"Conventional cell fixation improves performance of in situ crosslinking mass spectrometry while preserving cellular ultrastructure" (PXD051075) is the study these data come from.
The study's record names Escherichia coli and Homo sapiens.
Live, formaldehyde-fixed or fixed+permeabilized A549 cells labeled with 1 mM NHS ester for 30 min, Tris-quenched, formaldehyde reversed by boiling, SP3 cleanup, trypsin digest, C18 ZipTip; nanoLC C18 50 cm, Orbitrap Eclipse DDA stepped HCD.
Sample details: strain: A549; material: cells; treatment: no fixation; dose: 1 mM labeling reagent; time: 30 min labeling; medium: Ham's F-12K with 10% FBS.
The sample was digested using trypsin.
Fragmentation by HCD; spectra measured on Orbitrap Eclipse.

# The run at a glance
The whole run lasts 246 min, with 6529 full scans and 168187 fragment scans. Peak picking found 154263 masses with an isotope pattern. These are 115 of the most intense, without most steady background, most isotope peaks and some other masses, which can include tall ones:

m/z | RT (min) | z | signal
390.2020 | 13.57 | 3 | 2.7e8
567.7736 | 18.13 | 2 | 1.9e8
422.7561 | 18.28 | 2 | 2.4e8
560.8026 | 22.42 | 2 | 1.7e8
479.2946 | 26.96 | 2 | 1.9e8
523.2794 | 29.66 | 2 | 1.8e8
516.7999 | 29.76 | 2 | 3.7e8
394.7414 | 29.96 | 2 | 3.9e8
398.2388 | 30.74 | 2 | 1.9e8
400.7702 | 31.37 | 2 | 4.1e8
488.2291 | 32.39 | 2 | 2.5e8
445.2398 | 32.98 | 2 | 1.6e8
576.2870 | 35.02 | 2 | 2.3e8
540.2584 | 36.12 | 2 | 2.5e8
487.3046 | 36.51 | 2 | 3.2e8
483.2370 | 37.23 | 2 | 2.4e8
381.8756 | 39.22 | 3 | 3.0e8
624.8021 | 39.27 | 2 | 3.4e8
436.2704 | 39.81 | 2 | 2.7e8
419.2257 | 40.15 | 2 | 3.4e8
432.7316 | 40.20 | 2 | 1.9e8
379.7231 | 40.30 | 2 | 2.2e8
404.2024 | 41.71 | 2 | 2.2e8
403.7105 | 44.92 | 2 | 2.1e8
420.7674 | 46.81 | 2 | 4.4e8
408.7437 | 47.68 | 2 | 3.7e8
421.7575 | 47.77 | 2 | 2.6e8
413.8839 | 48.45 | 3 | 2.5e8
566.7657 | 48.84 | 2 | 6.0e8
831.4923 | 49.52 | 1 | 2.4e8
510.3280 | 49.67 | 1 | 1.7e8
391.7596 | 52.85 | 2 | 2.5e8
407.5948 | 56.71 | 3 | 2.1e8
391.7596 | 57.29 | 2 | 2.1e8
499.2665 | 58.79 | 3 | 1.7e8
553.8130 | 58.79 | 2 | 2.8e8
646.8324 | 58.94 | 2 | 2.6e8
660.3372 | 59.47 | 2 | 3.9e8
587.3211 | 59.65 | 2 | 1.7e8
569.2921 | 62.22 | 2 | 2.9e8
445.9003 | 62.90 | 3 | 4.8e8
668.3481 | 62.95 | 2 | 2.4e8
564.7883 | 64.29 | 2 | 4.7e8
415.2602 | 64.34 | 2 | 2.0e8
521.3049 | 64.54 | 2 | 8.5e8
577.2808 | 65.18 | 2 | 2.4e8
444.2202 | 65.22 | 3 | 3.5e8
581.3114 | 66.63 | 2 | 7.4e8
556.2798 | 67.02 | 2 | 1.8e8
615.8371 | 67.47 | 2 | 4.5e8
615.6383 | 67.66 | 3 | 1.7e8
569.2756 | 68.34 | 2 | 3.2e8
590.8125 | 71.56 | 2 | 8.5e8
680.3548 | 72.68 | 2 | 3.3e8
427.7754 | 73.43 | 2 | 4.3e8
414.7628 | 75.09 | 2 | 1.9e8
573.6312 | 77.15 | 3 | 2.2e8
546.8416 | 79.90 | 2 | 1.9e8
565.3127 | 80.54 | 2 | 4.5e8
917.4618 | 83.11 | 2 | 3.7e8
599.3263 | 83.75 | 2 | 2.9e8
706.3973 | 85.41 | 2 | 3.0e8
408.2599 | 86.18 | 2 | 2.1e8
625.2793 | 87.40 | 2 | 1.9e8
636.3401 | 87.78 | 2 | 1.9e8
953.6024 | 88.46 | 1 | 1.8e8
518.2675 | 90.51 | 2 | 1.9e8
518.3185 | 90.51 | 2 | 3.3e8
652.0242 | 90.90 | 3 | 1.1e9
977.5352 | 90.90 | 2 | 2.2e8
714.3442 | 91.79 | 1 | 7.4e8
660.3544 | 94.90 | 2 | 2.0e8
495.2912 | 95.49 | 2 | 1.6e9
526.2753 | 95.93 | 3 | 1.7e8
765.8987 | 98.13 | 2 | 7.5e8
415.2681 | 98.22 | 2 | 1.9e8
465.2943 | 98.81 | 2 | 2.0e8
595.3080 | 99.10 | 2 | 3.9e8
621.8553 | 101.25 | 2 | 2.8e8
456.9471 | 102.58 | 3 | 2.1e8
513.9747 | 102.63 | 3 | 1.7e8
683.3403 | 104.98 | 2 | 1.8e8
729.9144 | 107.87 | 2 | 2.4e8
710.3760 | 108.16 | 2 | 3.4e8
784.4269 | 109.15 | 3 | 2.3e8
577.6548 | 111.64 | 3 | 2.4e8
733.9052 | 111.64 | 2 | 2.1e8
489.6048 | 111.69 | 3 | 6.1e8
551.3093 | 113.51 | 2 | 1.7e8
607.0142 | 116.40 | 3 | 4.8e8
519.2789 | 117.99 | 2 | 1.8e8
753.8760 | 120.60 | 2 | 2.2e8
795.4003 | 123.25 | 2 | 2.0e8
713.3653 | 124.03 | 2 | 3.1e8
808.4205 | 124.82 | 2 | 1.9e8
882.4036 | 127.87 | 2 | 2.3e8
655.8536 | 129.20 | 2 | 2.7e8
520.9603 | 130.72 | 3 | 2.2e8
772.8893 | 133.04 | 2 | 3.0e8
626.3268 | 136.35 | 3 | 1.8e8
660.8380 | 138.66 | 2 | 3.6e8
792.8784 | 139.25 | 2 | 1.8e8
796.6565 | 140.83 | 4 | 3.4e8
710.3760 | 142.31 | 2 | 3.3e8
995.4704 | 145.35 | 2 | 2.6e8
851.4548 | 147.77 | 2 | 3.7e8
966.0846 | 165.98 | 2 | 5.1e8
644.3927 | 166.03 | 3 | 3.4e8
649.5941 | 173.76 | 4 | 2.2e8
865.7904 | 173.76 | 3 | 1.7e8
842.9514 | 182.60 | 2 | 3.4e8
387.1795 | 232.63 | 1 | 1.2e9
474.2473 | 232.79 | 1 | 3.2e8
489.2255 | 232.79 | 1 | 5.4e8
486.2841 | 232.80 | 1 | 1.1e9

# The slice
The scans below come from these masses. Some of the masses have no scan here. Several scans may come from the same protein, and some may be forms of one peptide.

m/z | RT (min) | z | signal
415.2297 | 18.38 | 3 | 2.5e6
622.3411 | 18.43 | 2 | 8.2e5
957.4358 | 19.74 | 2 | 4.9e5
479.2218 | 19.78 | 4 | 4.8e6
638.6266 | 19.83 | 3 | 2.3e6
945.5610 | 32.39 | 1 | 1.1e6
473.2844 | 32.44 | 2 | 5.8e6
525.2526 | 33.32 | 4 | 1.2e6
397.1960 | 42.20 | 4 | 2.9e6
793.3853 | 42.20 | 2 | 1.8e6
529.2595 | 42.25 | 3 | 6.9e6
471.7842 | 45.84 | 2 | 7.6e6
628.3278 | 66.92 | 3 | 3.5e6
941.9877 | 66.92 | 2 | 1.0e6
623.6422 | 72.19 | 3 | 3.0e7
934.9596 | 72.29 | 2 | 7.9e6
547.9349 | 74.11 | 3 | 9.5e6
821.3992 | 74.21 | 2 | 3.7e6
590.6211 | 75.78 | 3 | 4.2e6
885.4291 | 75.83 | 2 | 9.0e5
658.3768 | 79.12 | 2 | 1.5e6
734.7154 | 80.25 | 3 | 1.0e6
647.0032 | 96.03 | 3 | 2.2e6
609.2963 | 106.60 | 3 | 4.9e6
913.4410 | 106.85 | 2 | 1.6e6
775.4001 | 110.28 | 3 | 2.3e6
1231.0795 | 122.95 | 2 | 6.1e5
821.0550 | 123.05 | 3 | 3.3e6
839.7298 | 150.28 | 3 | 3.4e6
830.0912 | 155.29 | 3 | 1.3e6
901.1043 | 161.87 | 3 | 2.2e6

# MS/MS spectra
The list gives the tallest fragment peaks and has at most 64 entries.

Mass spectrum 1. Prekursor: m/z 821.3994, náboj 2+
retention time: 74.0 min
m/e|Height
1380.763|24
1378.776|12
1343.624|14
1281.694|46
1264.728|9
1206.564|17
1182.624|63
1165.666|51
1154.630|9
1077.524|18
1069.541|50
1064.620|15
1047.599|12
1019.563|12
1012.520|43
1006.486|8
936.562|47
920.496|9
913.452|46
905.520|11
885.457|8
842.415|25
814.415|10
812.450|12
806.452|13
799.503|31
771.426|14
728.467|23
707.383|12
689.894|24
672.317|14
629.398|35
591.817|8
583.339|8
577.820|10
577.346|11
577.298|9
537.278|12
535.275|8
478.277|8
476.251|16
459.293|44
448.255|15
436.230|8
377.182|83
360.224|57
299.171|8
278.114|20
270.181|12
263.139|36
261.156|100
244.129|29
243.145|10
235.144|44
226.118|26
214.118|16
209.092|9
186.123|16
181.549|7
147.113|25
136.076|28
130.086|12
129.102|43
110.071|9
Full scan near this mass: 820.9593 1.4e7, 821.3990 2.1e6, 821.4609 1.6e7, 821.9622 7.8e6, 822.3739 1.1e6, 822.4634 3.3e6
Peaks accounted for: 1006.486 y8, 1077.524 y9 +A, 1206.564 y10 +E, 1343.624 y11 +H, 672.317 y11²⁺, 299.171 b2 +NK[+56.0262], 436.230 b3 +H, 110.071 H immonium
Possible identities:
1. NK[+56.0262]HEAMITDLEER (0.40)

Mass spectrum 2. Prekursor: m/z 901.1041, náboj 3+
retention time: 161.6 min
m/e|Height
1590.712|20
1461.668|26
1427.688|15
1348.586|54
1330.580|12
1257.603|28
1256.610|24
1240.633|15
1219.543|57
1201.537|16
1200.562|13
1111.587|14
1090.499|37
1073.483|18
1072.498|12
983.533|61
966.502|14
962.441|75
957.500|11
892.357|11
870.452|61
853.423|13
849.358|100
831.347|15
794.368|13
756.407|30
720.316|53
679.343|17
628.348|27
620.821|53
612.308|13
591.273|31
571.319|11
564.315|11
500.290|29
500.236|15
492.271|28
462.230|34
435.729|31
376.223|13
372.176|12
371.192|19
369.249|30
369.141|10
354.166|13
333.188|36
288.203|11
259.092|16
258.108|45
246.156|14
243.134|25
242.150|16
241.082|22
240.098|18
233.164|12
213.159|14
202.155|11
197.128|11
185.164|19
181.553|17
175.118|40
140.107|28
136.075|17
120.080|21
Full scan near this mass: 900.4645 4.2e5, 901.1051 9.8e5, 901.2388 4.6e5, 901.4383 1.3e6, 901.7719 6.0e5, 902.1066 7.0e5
Peaks accounted for: 175.118 y1 +R, 246.156 y2 +A, 333.188 y3 +S, 462.230 y4 +E, 591.273 y5 +E, 720.316 y6 +E, 849.358 y7 +E, 962.441 y8 +L, 1090.499 y9 +Q, 1219.543 y10 +E, 1348.586 y11 +E, 1461.668 y12 +L, 1590.712 y13 +E, 369.249 b2 +[+56.0262]-KK[+56.0262], 500.290 b3 +M, 628.348 b4 +Q, 756.407 b5 +Q, 870.452 b6 +N, 435.729 b6²⁺, 983.533 b7 +I, 492.271 b7²⁺, 1111.587 b8 +Q, 1240.633 b9 +E, 620.821 b9²⁺, 831.347 y7-H2O, 1072.498 y9-H2O, 1073.483 y9-NH3, 1201.537 y10-H2O, 1330.580 y11-H2O, 853.423 b6-NH3, 966.502 b7-NH3, 612.308 b9-NH3²⁺, 240.098 internal-QE-H2O, 241.082 internal-EE-H2O, 242.150 internal-IQ, 243.134 internal-EL, 258.108 internal-QE, 259.092 internal-EE, 354.166 internal-ELE-H2O, 371.192 internal-IQE, 372.176 internal-ELE, 500.236 internal-QELE
Possible identities:
1. [+56.0262]-KK[+56.0262]MQQNIQELEEQLEEEESAR (0.70)
2. K[+56.0262]K[+56.0262]MQQNIQELEEQLEEEESAR (0.15)
The fragments leave the site open.

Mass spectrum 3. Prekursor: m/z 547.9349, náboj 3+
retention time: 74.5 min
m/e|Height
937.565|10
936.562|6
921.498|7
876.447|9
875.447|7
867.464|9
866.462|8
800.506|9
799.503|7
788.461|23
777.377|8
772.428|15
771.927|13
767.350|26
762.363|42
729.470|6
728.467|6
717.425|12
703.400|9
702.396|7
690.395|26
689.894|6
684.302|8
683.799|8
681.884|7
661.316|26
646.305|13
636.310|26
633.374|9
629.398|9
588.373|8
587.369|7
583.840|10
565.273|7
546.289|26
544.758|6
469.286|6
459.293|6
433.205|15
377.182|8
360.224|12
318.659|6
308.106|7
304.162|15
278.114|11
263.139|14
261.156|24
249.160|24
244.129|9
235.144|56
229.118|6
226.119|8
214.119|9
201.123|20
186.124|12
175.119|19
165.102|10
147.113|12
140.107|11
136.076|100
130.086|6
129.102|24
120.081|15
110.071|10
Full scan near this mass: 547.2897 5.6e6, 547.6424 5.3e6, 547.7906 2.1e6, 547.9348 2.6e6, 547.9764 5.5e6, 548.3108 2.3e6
Peaks accounted for: 175.119 y1 +R, 304.162 y2 +E, 433.205 y3 +E, 546.289 y4 +L, 661.316 y5 +D, 762.363 y6 +T, 875.447 y7 +I, 565.273 b4, 636.310 b5 +A, 318.659 b5²⁺, 767.350 b6 +M, 110.071 H immonium
Possible identities:
1. NK[+56.0262]HEAMITDLEER (0.85)

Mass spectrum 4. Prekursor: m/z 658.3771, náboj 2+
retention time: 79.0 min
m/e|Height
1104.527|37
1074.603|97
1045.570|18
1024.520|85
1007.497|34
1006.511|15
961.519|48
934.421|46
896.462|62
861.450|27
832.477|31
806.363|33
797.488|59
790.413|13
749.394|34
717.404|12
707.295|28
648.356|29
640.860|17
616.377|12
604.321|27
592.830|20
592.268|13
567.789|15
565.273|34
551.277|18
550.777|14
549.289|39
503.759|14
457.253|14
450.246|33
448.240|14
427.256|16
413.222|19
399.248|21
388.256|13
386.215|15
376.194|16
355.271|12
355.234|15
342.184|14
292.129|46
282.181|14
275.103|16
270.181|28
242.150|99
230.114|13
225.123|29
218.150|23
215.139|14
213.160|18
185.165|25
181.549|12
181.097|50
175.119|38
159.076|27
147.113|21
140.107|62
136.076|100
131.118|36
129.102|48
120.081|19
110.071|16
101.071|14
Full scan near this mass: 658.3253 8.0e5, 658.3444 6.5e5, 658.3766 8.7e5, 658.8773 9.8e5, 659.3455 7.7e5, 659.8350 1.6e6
Peaks accounted for: 147.113 y1 +K, 218.150 y2 +A, 448.240 y4 +TE, 549.289 y5 +T, 648.356 y6 +V, 832.477 y7 +K[+56.0262], 961.519 y8 +E, 1074.603 y9 +L, 242.150 b2 +LQ, 355.234 b3 +L, 129.102 y1-H2O, 592.830 y10-H2O²⁺, 225.123 b2-NH3, 427.256 internal-LEK[+56.0262], 101.071 Q immonium
Possible identities:
1. LQLEK[+56.0262]VTTEAK (0.90)

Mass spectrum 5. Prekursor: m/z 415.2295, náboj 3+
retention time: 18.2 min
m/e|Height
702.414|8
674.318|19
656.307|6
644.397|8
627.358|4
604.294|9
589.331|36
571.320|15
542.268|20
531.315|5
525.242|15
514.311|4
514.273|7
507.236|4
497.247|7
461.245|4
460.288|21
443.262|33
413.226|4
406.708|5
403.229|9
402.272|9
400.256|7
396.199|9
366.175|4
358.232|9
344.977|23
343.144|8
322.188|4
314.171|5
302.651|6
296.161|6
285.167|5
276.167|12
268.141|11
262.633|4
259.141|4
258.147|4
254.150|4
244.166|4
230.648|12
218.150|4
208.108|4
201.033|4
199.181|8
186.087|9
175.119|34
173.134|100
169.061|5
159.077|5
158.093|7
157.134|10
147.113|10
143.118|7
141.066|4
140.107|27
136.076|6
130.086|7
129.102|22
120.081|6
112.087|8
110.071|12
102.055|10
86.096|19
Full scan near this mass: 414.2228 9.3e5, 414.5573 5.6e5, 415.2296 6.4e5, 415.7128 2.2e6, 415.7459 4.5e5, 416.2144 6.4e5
Peaks accounted for: 175.119 y1 +R, 276.167 y2 +T, 460.288 y3 +K[+56.0262], 230.648 y3²⁺, 589.331 y4 +E, 702.414 y5 +L, 285.167 b2 +QR, 413.226 b3 +Q, 542.268 b4 +E, 158.093 y1-NH3, 259.141 y2-NH3, 443.262 y3-NH3, 571.320 y4-H2O, 268.141 b2-NH3, 396.199 b3-NH3, 525.242 b4-NH3, 262.633 b4-H2O²⁺, 514.273 a4, 86.096 L/I immonium, 102.055 E immonium, 112.087 R-NH3 immonium
Possible identities:
1. QRQELEK[+56.0262]TR (0.90)

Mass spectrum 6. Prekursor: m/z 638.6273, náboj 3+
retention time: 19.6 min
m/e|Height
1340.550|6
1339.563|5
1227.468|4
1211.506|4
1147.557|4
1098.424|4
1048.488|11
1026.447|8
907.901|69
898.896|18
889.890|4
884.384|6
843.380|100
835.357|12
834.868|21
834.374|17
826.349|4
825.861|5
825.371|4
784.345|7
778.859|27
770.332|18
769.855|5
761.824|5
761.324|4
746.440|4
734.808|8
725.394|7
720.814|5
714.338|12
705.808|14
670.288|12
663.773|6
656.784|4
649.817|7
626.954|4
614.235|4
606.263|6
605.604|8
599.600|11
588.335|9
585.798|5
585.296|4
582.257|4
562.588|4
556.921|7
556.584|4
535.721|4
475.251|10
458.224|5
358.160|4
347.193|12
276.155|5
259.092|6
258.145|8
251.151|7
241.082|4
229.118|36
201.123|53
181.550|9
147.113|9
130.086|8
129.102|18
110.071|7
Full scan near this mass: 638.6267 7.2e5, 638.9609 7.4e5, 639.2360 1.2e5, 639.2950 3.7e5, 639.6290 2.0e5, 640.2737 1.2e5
Peaks accounted for: 147.113 y1 +K, 276.155 y2 +E, 347.193 y3 +A, 475.251 y4 +Q, 588.335 y5 +L, 725.394 y6 +H, 585.296 y9²⁺ +RC[+57.0215]Q, 649.817 y10²⁺ +E, 714.338 y11²⁺ +E, 778.859 y12²⁺ +E, 843.380 y13²⁺ +E, 562.588 y13³⁺, 907.901 y14²⁺ +E, 605.604 y14³⁺, 229.118 b2 +VE, 358.160 b3 +E, 663.773 b10²⁺, 784.345 b12²⁺ +LQ, 884.384 b14²⁺ +AE, 129.102 y1-H2O, 130.086 y1-NH3, 258.145 y2-H2O, 458.224 y4-NH3, 769.855 y12-H2O²⁺, 834.374 y13-H2O²⁺, 834.868 y13-NH3²⁺, 898.896 y14-H2O²⁺, 201.123 a2, 241.082 internal-EE-H2O, 251.151 internal-HL, 259.092 internal-EE, 582.257 internal-RC[+57.0215]QH, 110.071 H immonium, 585.798 y9²⁺ M+1
Possible identities:
1. VEEEEERC[+57.0215]QHLQAEK (0.99)

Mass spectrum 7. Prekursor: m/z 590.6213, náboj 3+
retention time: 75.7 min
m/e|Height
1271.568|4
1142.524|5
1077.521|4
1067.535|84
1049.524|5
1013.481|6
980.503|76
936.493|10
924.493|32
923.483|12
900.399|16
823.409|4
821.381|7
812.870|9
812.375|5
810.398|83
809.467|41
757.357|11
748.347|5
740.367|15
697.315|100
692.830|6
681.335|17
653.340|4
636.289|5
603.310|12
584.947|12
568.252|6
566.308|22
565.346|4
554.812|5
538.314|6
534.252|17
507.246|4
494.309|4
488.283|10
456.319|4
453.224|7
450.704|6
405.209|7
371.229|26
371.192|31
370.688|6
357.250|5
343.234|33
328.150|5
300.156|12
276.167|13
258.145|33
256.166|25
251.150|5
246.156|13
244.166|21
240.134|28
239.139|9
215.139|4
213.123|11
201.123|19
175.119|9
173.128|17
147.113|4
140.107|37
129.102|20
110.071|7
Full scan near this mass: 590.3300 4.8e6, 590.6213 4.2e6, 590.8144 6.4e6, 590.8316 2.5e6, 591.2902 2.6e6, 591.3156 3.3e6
Peaks accounted for: 175.119 y1 +R, 246.156 y2 +A, 488.283 y4 +LE, 603.310 y5 +D, 740.367 y6 +H, 370.688 y6²⁺, 900.399 y7 +C[+57.0215], 450.704 y7²⁺, 1013.481 y8 +I, 507.246 y8²⁺, 1142.524 y9 +E, 1271.568 y10 +E, 636.289 y10²⁺, 692.830 y11²⁺ +L, 757.357 y12²⁺ +E, 821.381 y13²⁺ +Q, 748.347 y12-H2O²⁺, 812.375 y13-H2O²⁺, 812.870 y13-NH3²⁺, 240.134 b2-NH3, 584.947 precursor-NH3³⁺, 110.071 H immonium
Possible identities:
1. KQELEEIC[+57.0215]HDLEAR (0.99)
Apparently also in the isolation window: ISGLIYEETR (2+, m/z 590.81): 201.123 b2, 258.145 b3, 276.167 y2, 371.229 b4, 405.209 y3, 534.252 y4, 697.315 y5, 810.398 y6, 923.483 y7, 980.503 y8, 1067.535 y9

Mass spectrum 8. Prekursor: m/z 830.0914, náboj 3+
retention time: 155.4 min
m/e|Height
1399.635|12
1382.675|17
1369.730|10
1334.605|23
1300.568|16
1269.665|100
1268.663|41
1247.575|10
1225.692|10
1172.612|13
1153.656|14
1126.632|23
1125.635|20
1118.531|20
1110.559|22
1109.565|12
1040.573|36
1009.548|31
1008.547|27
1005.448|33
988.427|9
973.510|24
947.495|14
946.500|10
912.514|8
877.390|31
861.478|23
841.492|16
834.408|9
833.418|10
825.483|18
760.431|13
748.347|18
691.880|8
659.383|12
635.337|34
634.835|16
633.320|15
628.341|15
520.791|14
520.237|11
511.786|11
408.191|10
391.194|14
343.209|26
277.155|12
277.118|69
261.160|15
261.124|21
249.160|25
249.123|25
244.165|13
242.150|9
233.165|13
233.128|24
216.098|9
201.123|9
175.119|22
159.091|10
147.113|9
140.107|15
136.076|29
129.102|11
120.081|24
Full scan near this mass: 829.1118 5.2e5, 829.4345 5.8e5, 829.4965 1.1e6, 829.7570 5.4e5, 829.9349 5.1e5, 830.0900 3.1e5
Peaks accounted for: 175.119 y1 +R, 391.194 y3 +SE, 520.237 y4 +E, 633.320 y5 +L, 748.347 y6 +D, 877.390 y7 +E, 1005.448 y8 +Q, 1118.531 y9 +L, 1247.575 y10 +E, 1334.605 y11 +S, 825.483 b6, 912.514 b7 +S, 1040.573 b8 +Q, 520.791 b8²⁺, 1153.656 b9 +I, 1369.730 b11 +SE, 988.427 y8-NH3, 511.786 b8-H2O²⁺
Possible identities:
1. K[+56.0262]IRELESQISELQEDLESER at M+1 (0.70)

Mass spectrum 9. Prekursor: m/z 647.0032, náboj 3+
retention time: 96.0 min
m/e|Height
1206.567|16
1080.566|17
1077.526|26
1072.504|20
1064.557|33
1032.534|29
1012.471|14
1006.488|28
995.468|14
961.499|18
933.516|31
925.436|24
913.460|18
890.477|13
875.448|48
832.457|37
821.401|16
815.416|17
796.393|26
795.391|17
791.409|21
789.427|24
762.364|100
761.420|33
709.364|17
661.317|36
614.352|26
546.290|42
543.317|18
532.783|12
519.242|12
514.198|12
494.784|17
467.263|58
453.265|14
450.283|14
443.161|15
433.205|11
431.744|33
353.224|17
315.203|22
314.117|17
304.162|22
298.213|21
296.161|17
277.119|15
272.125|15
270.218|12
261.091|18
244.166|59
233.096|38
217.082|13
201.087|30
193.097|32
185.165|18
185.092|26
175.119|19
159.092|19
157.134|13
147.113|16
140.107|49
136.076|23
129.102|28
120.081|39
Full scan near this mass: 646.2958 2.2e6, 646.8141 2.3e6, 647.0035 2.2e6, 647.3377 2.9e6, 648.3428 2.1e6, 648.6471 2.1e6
Compared with scan 3, this peptide measures about 297.20 Da heavier. Shared peaks include scan 3's y1, y2, y3, y4, y5, y6 and y7. Moved by the same mass, divided by the ion's charge: that scan's b5 to 933.516 (b7 here), b5²⁺ to 467.263 (b7²⁺ here), b6 to 1064.557 (b8 here).
Peaks accounted for: 175.119 y1 +R, 304.162 y2 +E, 433.205 y3 +E, 546.290 y4 +L, 661.317 y5 +D, 762.364 y6 +T, 875.448 y7 +I, 1006.488 y8 +M, 1077.526 y9 +A, 1206.567 y10 +E, 821.401 y13²⁺ +NK[+56.0262]H, 913.460 y14²⁺ +K[+56.0262], 298.213 b2 +LK[+56.0262], 431.744 b6²⁺, 933.516 b7 +A, 467.263 b7²⁺, 1064.557 b8 +M, 532.783 b8²⁺, 270.218 a2
Possible identities:
1. LK[+56.0262]NK[+56.0262]HEAMITDLEER (0.90)

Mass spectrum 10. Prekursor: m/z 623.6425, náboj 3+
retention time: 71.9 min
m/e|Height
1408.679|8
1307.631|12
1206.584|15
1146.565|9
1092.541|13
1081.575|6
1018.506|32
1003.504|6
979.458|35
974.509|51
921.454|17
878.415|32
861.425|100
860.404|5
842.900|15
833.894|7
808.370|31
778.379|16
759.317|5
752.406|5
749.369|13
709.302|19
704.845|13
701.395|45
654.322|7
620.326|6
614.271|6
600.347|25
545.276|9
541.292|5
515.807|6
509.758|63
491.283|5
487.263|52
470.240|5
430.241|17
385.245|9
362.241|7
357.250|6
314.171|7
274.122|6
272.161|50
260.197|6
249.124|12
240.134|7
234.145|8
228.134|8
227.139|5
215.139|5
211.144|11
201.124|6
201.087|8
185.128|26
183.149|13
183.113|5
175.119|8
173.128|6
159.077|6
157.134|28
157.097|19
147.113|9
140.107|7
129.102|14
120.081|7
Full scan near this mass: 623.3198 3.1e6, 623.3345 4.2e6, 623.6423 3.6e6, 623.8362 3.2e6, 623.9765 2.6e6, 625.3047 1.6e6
Peaks accounted for: 147.113 y1 +K, 234.145 y2 +S, 362.241 y3 +K, 491.283 y4 +E, 620.326 y5 +E, 749.369 y6 +E, 878.415 y7 +E, 979.458 y8 +T, 1092.541 y9 +L, 1206.584 y10 +N, 1307.631 y11 +T, 654.322 y11²⁺, 1408.679 y12 +T, 704.845 y12²⁺, 778.379 y13²⁺ +F, 842.900 y14²⁺ +E, 185.128 b2 +IA, 314.171 b3 +E, 129.102 y1-H2O, 860.404 y7-H2O, 833.894 y14-H2O²⁺, 157.134 a2, 120.081 F immonium
Possible identities:
1. IAEFTTNLTEEEEKSK (0.99)
Apparently also in the isolation window: VGAPLVC[+57.0215]C[+57.0215]EIK (2+, m/z 623.32): 157.097 b2, 228.134 b3, 260.197 y2, 709.302 y5, 808.370 y6, 921.454 y7, 1018.506 y8, 1146.565 y10

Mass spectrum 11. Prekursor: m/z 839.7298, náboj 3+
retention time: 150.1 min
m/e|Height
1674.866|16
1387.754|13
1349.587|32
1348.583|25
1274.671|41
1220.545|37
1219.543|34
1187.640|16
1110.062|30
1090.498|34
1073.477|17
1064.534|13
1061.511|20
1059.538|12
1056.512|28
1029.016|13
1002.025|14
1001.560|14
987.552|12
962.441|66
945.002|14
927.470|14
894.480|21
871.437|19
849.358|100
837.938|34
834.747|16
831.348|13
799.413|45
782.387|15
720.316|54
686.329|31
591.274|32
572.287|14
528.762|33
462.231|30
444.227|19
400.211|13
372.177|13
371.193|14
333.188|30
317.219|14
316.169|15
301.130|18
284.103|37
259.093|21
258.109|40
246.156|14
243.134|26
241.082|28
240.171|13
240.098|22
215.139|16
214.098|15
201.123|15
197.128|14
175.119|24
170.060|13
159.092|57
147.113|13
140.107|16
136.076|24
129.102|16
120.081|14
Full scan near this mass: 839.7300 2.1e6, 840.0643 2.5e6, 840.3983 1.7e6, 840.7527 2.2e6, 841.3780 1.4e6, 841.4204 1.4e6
Peaks accounted for: 175.119 y1 +R, 246.156 y2 +A, 333.188 y3 +S, 462.231 y4 +E, 591.274 y5 +E, 720.316 y6 +E, 849.358 y7 +E, 962.441 y8 +L, 1090.498 y9 +Q, 1219.543 y10 +E, 1348.583 y11 +E, 316.169 b2 +K[+56.0262]M, 444.227 b3 +Q, 572.287 b4 +Q, 686.329 b5 +N, 799.413 b6 +I, 400.211 b6²⁺, 927.470 b7 +Q, 1056.512 b8 +E, 528.762 b8²⁺, 831.348 y7-H2O, 1073.477 y9-NH3, 782.387 b6-NH3, 215.139 internal-EL-CO, 240.098 internal-QE-H2O, 241.082 internal-EE-H2O, 243.134 internal-EL, 258.109 internal-QE, 259.093 internal-EE, 371.193 internal-IQE, 372.177 internal-ELE, 1220.545 y10 M+1, 1349.587 y11 M+1
Possible identities:
1. K[+56.0262]MQQNIQELEEQLEEEESAR (0.65)
2. [+56.0262]-KMQQNIQELEEQLEEEESAR (0.20)
The fragments leave the site open.

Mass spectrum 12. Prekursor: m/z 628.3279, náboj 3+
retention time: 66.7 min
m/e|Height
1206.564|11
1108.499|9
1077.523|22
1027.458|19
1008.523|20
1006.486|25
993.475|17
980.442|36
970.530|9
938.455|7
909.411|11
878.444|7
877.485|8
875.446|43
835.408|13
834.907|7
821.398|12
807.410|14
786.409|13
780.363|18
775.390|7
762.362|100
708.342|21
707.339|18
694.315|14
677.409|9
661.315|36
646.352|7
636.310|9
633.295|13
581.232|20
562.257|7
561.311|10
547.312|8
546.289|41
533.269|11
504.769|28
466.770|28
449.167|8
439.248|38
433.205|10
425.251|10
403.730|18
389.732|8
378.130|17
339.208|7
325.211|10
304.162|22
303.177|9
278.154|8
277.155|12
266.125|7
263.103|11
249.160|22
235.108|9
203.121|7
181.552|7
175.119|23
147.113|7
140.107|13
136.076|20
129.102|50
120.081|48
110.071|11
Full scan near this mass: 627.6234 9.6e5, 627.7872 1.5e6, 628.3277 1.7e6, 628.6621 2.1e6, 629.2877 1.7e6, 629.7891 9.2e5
Relative to scan 9, the neutral mass is about 56.03 Da lighter. The peaks in common include that scan's y4, y5, y6, y7, y8, y9, y10 and y13²⁺. Moved by the same mass, divided by the ion's charge: that scan's b6²⁺ to 403.730, b7 to 877.485, b7²⁺ to 439.248, b8 to 1008.523, b8²⁺ to 504.769.
Peaks accounted for: 175.119 y1 +R, 304.162 y2 +E, 433.205 y3 +E, 546.289 y4 +L, 661.315 y5 +D, 762.362 y6 +T, 875.446 y7 +I, 1006.486 y8 +M, 1077.523 y9 +A, 1206.564 y10 +E, 821.398 y13²⁺ +NK[+56.0262]H, 677.409 b5, 339.208 b5²⁺, 403.730 b6²⁺ +E, 877.485 b7 +A, 439.248 b7²⁺, 1008.523 b8 +M, 504.769 b8²⁺, 561.311 b9²⁺ +I, 110.071 H immonium
Possible identities:
1. LKNK[+56.0262]HEAMITDLEER (0.85)

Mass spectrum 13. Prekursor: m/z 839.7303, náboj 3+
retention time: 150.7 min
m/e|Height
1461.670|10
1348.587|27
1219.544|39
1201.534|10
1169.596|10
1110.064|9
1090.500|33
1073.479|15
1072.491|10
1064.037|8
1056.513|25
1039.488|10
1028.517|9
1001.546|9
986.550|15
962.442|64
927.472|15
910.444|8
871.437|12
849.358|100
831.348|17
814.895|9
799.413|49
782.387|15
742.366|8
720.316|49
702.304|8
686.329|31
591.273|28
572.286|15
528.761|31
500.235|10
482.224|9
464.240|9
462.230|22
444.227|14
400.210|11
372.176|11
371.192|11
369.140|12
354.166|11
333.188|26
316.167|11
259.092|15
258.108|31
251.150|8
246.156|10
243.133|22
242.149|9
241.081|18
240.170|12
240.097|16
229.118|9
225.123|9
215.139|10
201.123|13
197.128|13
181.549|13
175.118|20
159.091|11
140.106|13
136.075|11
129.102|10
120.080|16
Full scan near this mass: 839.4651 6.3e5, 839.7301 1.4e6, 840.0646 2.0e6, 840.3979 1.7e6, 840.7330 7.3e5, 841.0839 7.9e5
Peaks accounted for: 175.118 y1 +R, 246.156 y2 +A, 333.188 y3 +S, 462.230 y4 +E, 591.273 y5 +E, 720.316 y6 +E, 849.358 y7 +E, 962.442 y8 +L, 1090.500 y9 +Q, 1219.544 y10 +E, 1348.587 y11 +E, 1461.670 y12 +L, 316.167 b2 +[+56.0262]-KM, 444.227 b3 +Q, 572.286 b4 +Q, 686.329 b5 +N, 799.413 b6 +I, 400.210 b6²⁺, 927.472 b7 +Q, 464.240 b7²⁺, 1056.513 b8 +E, 528.761 b8²⁺, 1169.596 b9 +L, 702.304 y6-H2O, 831.348 y7-H2O, 1072.491 y9-H2O, 1073.479 y9-NH3, 1201.534 y10-H2O, 782.387 b6-NH3, 910.444 b7-NH3, 1039.488 b8-NH3, 1028.517 a8, 215.139 internal-EL-CO, 225.123 internal-EL-H2O, 240.097 internal-QE-H2O, 241.081 internal-EE-H2O, 242.149 internal-IQ, 243.133 internal-EL, 258.108 internal-QE, 259.092 internal-EE, 354.166 internal-ELE-H2O, 371.192 internal-IQE, 372.176 internal-ELE, 500.235 internal-QELE
Possible identities:
1. [+56.0262]-KMQQNIQELEEQLEEEESAR (0.75)
2. K[+56.0262]MQQNIQELEEQLEEEESAR (0.15)
The fragments leave the site open.

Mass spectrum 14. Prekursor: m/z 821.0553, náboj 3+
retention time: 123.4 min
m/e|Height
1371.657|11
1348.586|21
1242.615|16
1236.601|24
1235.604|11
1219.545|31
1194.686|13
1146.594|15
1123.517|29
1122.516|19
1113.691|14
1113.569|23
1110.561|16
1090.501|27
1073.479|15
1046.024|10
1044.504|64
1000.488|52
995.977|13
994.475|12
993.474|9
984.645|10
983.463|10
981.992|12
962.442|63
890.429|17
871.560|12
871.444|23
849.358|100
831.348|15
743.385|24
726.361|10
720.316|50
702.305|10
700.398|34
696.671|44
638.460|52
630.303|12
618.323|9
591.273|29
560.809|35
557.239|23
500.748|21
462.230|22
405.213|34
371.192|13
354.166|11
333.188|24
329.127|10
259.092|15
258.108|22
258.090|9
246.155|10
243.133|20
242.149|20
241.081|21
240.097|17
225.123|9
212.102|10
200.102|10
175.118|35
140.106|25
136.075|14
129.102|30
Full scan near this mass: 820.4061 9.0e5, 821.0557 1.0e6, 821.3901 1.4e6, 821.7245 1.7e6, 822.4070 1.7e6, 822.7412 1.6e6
Peaks accounted for: 175.118 y1 +R, 246.155 y2 +A, 333.188 y3 +S, 462.230 y4 +E, 591.273 y5 +E, 720.316 y6 +E, 849.358 y7 +E, 962.442 y8 +L, 1090.501 y9 +Q, 1219.545 y10 +E, 1348.586 y11 +E, 630.303 b5, 743.385 b6 +I, 871.444 b7 +Q, 1000.488 b8 +E, 500.748 b8²⁺, 1113.569 b9 +L, 1242.615 b10 +E, 1371.657 b11 +E, 702.305 y6-H2O, 831.348 y7-H2O, 1073.479 y9-NH3, 726.361 b6-NH3, 983.463 b8-NH3, 225.123 internal-EL-H2O, 240.097 internal-QE-H2O, 241.081 internal-EE-H2O, 242.149 internal-IQ, 243.133 internal-EL, 258.108 internal-QE, 259.092 internal-EE, 371.192 internal-IQE
Possible identities:
1. KMQQNIQELEEQLEEEESAR (0.99)

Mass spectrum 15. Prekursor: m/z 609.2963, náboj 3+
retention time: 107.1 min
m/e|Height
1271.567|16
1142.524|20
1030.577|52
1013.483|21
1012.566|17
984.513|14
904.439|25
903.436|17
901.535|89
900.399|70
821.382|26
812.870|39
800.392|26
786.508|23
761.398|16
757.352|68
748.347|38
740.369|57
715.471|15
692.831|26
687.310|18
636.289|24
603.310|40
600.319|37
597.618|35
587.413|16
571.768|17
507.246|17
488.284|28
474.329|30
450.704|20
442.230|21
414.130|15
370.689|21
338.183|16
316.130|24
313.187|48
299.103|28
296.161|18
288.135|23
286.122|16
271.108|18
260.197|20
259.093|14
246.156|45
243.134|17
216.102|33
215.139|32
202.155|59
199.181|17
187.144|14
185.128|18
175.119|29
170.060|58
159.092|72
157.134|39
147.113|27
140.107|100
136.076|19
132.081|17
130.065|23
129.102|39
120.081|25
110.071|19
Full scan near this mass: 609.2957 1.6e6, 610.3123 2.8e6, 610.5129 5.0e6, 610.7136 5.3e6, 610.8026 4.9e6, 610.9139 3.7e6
Relative to scan 7, the neutral mass is about 56.02 Da heavier. Shared peaks include that scan's y8, y8²⁺, y9, y10, y10²⁺, y11²⁺, y12²⁺ and y13²⁺.
Peaks accounted for: 175.119 y1 +R, 246.156 y2 +A, 488.284 y4 +LE, 603.310 y5 +D, 740.369 y6 +H, 370.689 y6²⁺, 900.399 y7 +C[+57.0215], 450.704 y7²⁺, 1013.483 y8 +I, 507.246 y8²⁺, 1142.524 y9 +E, 571.768 y9²⁺, 1271.567 y10 +E, 636.289 y10²⁺, 692.831 y11²⁺ +L, 757.352 y12²⁺ +E, 821.382 y13²⁺ +Q, 313.187 b2 +K[+56.0262]Q, 442.230 b3 +E, 748.347 y12-H2O²⁺, 812.870 y13-NH3²⁺, 296.161 b2-NH3, 157.134 a1, 110.071 H immonium
Possible identities:
1. K[+56.0262]QELEEIC[+57.0215]HDLEAR (0.80)
2. [+56.0262]-KQELEEIC[+57.0215]HDLEAR (0.10)
The fragments leave the site open.

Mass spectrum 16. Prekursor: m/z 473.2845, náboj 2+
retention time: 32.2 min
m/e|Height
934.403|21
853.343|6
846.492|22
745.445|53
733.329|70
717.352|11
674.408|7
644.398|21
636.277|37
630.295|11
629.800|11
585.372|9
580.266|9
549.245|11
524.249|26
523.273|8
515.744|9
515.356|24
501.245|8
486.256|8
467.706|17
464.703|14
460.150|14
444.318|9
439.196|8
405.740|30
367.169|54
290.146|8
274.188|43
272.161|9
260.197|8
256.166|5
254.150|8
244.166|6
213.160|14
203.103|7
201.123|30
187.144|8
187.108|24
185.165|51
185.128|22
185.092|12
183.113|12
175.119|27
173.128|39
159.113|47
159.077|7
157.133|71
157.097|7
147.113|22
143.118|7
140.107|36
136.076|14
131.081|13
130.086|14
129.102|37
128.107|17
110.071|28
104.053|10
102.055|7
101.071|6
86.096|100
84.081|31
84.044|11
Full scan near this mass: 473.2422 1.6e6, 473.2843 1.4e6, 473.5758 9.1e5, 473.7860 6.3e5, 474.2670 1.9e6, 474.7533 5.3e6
Peaks accounted for: 147.113 y1 +K, 260.197 y2 +L, 444.318 y3 +K[+56.0262], 515.356 y4 +A, 644.398 y5 +E, 745.445 y6 +T, 846.492 y7 +T, 201.123 b2 +VT, 129.102 y1-H2O, 130.086 y1-NH3, 183.113 b2-H2O, 173.128 a2, 486.256 internal-TEAK[+56.0262], 84.044 E-H2O immonium, 84.081 K-NH3 immonium, 86.096 L/I immonium, 102.055 E immonium
Possible identities:
1. VTTEAK[+56.0262]LK (0.90)

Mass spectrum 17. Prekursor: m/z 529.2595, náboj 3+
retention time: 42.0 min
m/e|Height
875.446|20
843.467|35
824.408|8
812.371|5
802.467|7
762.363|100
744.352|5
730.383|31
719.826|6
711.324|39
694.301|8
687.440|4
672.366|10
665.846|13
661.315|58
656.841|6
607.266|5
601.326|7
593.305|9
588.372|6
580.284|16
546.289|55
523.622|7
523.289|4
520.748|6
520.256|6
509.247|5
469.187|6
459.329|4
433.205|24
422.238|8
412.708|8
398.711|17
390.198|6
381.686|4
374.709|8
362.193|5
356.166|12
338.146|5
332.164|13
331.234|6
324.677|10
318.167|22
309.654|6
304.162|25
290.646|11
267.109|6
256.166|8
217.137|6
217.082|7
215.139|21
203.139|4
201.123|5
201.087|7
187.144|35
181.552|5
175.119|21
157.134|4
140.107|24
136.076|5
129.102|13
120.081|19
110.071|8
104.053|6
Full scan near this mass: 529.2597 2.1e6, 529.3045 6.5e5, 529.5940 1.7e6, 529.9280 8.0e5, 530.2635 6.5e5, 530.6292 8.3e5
Relative to scan 3, the neutral mass is about 56.03 Da lighter. The peaks in common include that scan's y1, y2, y3, y4, y5, y6 and y7. Moved by the same mass, divided by the ion's charge: scan 3's b4 to 509.247, b5 to 580.284, b5²⁺ to 290.646, b6 to 711.324.
Peaks accounted for: 175.119 y1 +R, 304.162 y2 +E, 433.205 y3 +E, 546.289 y4 +L, 661.315 y5 +D, 762.363 y6 +T, 381.686 y6²⁺, 875.446 y7 +I, 509.247 b4, 580.284 b5 +A, 290.646 b5²⁺, 711.324 b6 +M, 356.166 b6²⁺, 824.408 b7 +I, 412.708 b7²⁺, 520.748 b9²⁺ +TD, 744.352 y6-H2O, 362.193 b3-H2O, 694.301 b6-NH3, 187.144 internal-IT-CO, 201.087 internal-EA, 215.139 internal-IT, 217.082 internal-TD, 267.109 internal-HE, 338.146 internal-HEA, 469.187 internal-HEAM, 104.053 M immonium, 110.071 H immonium
Possible identities:
1. NKHEAMITDLEER (0.99)

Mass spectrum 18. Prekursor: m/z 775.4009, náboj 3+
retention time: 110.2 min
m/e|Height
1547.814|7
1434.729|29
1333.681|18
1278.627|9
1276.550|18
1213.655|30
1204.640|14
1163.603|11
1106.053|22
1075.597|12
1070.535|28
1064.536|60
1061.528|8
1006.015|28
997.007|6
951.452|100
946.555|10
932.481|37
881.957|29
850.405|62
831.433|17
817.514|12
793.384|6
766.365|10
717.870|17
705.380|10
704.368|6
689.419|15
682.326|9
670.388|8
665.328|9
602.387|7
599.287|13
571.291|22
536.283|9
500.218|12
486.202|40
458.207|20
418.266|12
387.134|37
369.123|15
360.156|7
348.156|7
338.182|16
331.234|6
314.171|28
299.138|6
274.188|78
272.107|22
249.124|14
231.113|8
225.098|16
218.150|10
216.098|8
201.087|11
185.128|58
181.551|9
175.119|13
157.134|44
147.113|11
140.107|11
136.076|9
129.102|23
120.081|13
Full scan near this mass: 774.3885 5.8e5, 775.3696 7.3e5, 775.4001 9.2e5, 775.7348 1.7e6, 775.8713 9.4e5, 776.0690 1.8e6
Against scan 10, the neutral mass is about 455.28 Da heavier. Shared peaks include that scan's b2, b3 and y1. Moved by the same mass: that scan's y2 to 689.419 (y6 here), y3 to 817.514 (y7 here), y4 to 946.555 (y8 here), y5 to 1075.597 (y9 here), y6 to 1204.640 (y10 here).
Peaks accounted for: 147.113 y1 +K, 218.150 y2 +A, 331.234 y3 +L, 418.266 y4 +S, 602.387 y5 +K[+56.0262], 689.419 y6 +S, 817.514 y7 +K, 946.555 y8 +E, 1075.597 y9 +E, 1204.640 y10 +E, 1333.681 y11 +E, 1434.729 y12 +T, 717.870 y12²⁺, 1547.814 y13 +L, 831.433 y14²⁺ +N, 881.957 y15²⁺ +T, 932.481 y16²⁺ +T, 1006.015 y17²⁺ +F, 1070.535 y18²⁺ +E, 1106.053 y19²⁺ +A, 185.128 b2 +IA, 314.171 b3 +E, 129.102 y1-H2O, 997.007 y17-H2O²⁺, 1061.528 y18-H2O²⁺, 157.134 a2, 348.156 internal-AEF, 120.081 F immonium
Possible identities:
1. IAEFTTNLTEEEEKSK[+56.0262]SLAK (0.90)

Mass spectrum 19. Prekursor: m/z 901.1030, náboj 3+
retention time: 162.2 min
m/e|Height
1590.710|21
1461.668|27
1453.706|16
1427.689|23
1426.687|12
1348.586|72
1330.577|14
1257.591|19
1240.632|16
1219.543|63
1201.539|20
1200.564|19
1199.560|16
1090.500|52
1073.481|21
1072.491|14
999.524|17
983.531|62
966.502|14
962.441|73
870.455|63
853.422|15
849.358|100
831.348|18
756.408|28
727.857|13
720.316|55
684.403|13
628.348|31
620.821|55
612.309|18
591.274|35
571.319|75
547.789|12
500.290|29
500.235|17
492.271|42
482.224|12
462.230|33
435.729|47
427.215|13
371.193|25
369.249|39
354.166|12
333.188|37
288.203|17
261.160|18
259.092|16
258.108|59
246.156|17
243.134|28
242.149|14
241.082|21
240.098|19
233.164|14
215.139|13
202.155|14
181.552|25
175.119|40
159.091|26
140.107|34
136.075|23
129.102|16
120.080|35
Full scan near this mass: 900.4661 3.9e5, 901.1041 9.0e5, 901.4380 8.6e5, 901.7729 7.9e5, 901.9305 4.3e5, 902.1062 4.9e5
Against scan 14, this peptide measures about 240.14 Da heavier. Recurring here: scan 14's y4, y5, y6, y7, y8, y9, y10 and y11. Shifted by that mass, divided by the ion's charge: scan 14's b5 to 870.455 (b6 here), b6 to 983.531 (b7 here), b8 to 1240.632 (b9 here), b8²⁺ to 620.821 (b9²⁺ here).
Peaks accounted for: 175.119 y1 +R, 246.156 y2 +A, 333.188 y3 +S, 462.230 y4 +E, 591.274 y5 +E, 720.316 y6 +E, 849.358 y7 +E, 962.441 y8 +L, 1090.500 y9 +Q, 1219.543 y10 +E, 1348.586 y11 +E, 1461.668 y12 +L, 1590.710 y13 +E, 369.249 b2 +[+56.0262]-KK[+56.0262], 500.290 b3 +M, 628.348 b4 +Q, 756.408 b5 +Q, 870.455 b6 +N, 435.729 b6²⁺, 983.531 b7 +I, 492.271 b7²⁺, 1240.632 b9 +QE, 620.821 b9²⁺, 831.348 y7-H2O, 1072.491 y9-H2O, 1073.481 y9-NH3, 1201.539 y10-H2O, 1330.577 y11-H2O, 853.422 b6-NH3, 427.215 b6-NH3²⁺, 966.502 b7-NH3, 547.789 b8-NH3²⁺, 612.309 b9-NH3²⁺, 215.139 internal-EL-CO, 240.098 internal-QE-H2O, 241.082 internal-EE-H2O, 242.149 internal-IQ, 243.134 internal-EL, 258.108 internal-QE, 259.092 internal-EE, 371.193 internal-IQE, 500.235 internal-QELE
Possible identities:
1. [+56.0262]-KK[+56.0262]MQQNIQELEEQLEEEESAR (0.70)
2. K[+56.0262]K[+56.0262]MQQNIQELEEQLEEEESAR (0.20)
The fragments leave the site open.

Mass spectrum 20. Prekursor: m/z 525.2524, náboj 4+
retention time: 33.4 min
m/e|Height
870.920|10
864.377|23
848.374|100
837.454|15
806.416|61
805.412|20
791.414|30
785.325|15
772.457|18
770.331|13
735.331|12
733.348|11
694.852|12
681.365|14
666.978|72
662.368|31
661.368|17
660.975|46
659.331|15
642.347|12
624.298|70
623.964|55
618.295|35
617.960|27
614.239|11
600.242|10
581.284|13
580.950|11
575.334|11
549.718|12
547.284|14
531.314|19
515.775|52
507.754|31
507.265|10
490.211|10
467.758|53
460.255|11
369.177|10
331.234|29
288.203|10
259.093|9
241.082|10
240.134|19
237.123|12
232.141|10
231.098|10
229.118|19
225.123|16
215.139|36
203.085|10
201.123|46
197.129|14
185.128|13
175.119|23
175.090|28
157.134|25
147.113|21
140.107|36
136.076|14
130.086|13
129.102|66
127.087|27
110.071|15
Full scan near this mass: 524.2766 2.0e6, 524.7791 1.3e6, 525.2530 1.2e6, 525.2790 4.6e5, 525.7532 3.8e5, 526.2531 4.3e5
Peaks accounted for: 147.113 y1 +K, 331.234 y2 +K[+56.0262], 531.314 y4 +AE, 772.457 y6 +LQ, 870.920 y13²⁺, 580.950 y13³⁺, 623.964 y14³⁺ +E, 666.978 y15³⁺ +E, 229.118 b2 +VE, 129.102 y1-H2O, 130.086 y1-NH3, 642.347 y5-NH3, 201.123 a2, 507.265 internal-QHLQ, 110.071 H immonium, 581.284 y13³⁺ M+1, 624.298 y14³⁺ M+1
Possible identities:
1. VEEEEERC[+57.0215]QHLQAEK[+56.0262]K (0.40)

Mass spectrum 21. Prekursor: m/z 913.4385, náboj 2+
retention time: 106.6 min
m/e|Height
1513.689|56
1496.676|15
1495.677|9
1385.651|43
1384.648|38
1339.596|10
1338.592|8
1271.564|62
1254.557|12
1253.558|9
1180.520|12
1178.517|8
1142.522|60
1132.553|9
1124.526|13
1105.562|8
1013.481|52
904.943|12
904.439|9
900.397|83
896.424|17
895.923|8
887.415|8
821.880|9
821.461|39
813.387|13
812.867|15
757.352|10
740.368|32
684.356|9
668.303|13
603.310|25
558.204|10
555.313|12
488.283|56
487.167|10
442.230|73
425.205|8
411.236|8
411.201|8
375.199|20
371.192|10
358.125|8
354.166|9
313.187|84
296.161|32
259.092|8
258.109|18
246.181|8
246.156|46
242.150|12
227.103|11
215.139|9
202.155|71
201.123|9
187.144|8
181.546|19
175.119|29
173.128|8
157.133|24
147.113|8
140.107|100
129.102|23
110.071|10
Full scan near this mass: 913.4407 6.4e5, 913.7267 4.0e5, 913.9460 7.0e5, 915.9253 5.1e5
Relative to scan 7, this peptide measures about 56.02 Da heavier. Shared peaks include scan 7's y4, y5, y6, y7, y8, y9, y10 and y12²⁺.
Peaks accounted for: 175.119 y1 +R, 246.156 y2 +A, 375.199 y3 +E, 488.283 y4 +L, 603.310 y5 +D, 740.368 y6 +H, 900.397 y7 +C[+57.0215], 1013.481 y8 +I, 1142.522 y9 +E, 1271.564 y10 +E, 1384.648 y11 +L, 1513.689 y12 +E, 757.352 y12²⁺, 313.187 b2 +K[+56.0262]Q, 442.230 b3 +E, 555.313 b4 +L, 684.356 b5 +E, 1338.592 b10, 1253.558 y10-H2O, 1495.677 y12-H2O, 1496.676 y12-NH3, 812.867 y13-NH3²⁺, 296.161 b2-NH3, 425.205 b3-NH3, 157.133 a1, 904.439 precursor-H2O²⁺, 258.109 internal-QE, 259.092 internal-EE, 371.192 internal-QEL, 110.071 H immonium, 904.943 precursor-H2O²⁺ M+1, 1254.557 y10-H2O M+1, 1339.596 b10 M+1, 1385.651 y11 M+1
Possible identities:
1. K[+56.0262]QELEEIC[+57.0215]HDLEAR (0.85)

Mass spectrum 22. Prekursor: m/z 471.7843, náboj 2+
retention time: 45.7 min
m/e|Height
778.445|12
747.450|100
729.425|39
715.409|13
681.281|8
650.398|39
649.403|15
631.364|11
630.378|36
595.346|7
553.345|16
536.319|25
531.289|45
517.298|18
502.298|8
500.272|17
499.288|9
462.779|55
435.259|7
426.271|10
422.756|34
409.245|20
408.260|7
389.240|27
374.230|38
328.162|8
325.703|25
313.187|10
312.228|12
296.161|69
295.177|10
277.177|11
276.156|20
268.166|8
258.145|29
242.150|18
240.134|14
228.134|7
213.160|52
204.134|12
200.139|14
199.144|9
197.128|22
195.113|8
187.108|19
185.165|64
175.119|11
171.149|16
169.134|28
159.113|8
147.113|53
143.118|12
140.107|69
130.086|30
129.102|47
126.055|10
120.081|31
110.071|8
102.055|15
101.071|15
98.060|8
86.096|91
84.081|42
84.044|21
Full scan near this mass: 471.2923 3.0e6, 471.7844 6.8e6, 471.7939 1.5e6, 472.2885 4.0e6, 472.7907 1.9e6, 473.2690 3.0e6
Peaks accounted for: 147.113 y1 +K, 276.156 y2 +E, 389.240 y3 +L, 517.298 y4 +Q, 630.378 y5 +L, 313.187 b2 +QK[+56.0262], 426.271 b3 +L, 129.102 y1-H2O, 130.086 y1-NH3, 258.145 y2-H2O, 499.288 y4-H2O, 500.272 y4-NH3, 295.177 b2-H2O, 296.161 b2-NH3, 408.260 b3-H2O, 409.245 b3-NH3, 536.319 b4-H2O, 649.403 b5-H2O, 778.445 b6-H2O, 101.071 a1, 462.779 precursor-H2O²⁺, 242.150 internal-LQ, 84.044 E-H2O immonium, 84.081 K-NH3 immonium, 86.096 L/I immonium, 102.055 E immonium
Possible identities:
1. QK[+56.0262]LQLEK (0.90)

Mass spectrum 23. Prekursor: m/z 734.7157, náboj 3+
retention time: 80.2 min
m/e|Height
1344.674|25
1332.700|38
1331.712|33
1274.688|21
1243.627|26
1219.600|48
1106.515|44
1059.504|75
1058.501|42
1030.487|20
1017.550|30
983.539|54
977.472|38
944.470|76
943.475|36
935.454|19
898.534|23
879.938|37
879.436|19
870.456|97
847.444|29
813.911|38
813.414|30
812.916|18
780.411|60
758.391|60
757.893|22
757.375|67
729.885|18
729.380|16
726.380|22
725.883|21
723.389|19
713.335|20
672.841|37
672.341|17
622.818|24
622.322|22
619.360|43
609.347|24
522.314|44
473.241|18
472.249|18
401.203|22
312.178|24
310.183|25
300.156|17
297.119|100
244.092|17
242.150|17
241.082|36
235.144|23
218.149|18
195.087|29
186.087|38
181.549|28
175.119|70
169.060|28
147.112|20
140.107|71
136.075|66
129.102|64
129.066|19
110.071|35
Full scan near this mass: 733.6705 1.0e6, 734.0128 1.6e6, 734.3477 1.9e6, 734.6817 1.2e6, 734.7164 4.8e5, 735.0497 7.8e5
Peaks accounted for: 147.112 y1 +K, 218.149 y2 +A, 619.360 y5 +C[+57.0215]KL, 310.183 y5²⁺, 977.472 y8 +DQN[+0.9840], 1106.515 y9 +E, 1219.600 y10 +L, 723.389 y12²⁺ +II, 757.375 b6, 870.456 b7 +I, 983.539 b8 +I, 129.102 y1-H2O, 725.883 b12-H2O²⁺, 729.380 a6, 726.380 b12-H2O²⁺ M+1
Possible identities:
1. KLEEEQIILEDQN[+0.9840]C[+57.0215]KLAK (0.90)

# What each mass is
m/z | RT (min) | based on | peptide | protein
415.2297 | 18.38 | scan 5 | QRQELEK[+56.0262]TR | MYH9
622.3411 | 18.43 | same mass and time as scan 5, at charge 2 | QRQELEK[+56.0262]TR | MYH9
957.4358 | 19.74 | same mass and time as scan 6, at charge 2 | VEEEEERC[+57.0215]QHLQAEK | MYH9
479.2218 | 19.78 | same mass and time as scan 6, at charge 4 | VEEEEERC[+57.0215]QHLQAEK | MYH9
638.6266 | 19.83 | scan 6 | VEEEEERC[+57.0215]QHLQAEK | MYH9
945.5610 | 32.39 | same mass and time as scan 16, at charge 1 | VTTEAK[+56.0262]LK | MYH9
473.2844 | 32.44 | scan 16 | VTTEAK[+56.0262]LK | MYH9
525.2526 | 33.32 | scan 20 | VEEEEERC[+57.0215]QHLQAEK[+56.0262]K (only a guess) | MYH9, if the peptide is right
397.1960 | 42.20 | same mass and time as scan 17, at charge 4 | NKHEAMITDLEER | MYH9
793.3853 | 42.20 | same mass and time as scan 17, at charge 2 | NKHEAMITDLEER | MYH9
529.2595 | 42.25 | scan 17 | NKHEAMITDLEER | MYH9
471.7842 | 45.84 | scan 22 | QK[+56.0262]LQLEK | MYH9 (or a close relative)
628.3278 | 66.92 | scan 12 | LKNK[+56.0262]HEAMITDLEER | MYH9
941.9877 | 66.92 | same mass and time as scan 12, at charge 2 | LKNK[+56.0262]HEAMITDLEER | MYH9
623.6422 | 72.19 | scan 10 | IAEFTTNLTEEEEKSK | MYH9
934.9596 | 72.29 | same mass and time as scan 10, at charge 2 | IAEFTTNLTEEEEKSK | MYH9
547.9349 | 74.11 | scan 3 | NK[+56.0262]HEAMITDLEER | MYH9
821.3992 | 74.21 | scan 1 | NK[+56.0262]HEAMITDLEER (only a guess) | MYH9, if the peptide is right
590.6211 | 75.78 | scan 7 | KQELEEIC[+57.0215]HDLEAR | MYH9
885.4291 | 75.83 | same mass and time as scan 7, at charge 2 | KQELEEIC[+57.0215]HDLEAR | MYH9
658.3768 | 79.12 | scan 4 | LQLEK[+56.0262]VTTEAK | MYH9 (or a close relative)
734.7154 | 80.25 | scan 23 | KLEEEQIILEDQN[+0.9840]C[+57.0215]KLAK | MYH9
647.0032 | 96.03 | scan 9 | LK[+56.0262]NK[+56.0262]HEAMITDLEER | MYH9
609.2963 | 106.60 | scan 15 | K[+56.0262]QELEEIC[+57.0215]HDLEAR (site uncertain) | MYH9
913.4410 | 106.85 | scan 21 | K[+56.0262]QELEEIC[+57.0215]HDLEAR | MYH9
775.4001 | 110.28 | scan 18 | IAEFTTNLTEEEEKSK[+56.0262]SLAK | MYH9
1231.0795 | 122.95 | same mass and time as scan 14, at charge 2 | KMQQNIQELEEQLEEEESAR | MYH9
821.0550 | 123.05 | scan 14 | KMQQNIQELEEQLEEEESAR | MYH9
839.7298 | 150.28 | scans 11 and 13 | [+56.0262]-KMQQNIQELEEQLEEEESAR (site uncertain) | MYH9
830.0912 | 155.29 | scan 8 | K[+56.0262]IRELESQISELQEDLESER at M+1 (uncertain) | MYH9, if the peptide is right
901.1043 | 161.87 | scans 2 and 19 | [+56.0262]-KK[+56.0262]MQQNIQELEEQLEEEESAR (site uncertain) | MYH9

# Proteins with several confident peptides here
- Scans 2, 3, 4, 5, 6, 7, 9, 10, 11, 12, 13, 14, 15, 16, 17, 18, 19, 21, 22 and 23: 13 peptides of Myosin-9 (MYH9, P35579). These scans cover residues 910-992, 1001-1035 and 1042-1050 of its 1960 residues. 2 of the peptides could also come from a close relative. Scans 1, 8 and 20 may belong here too.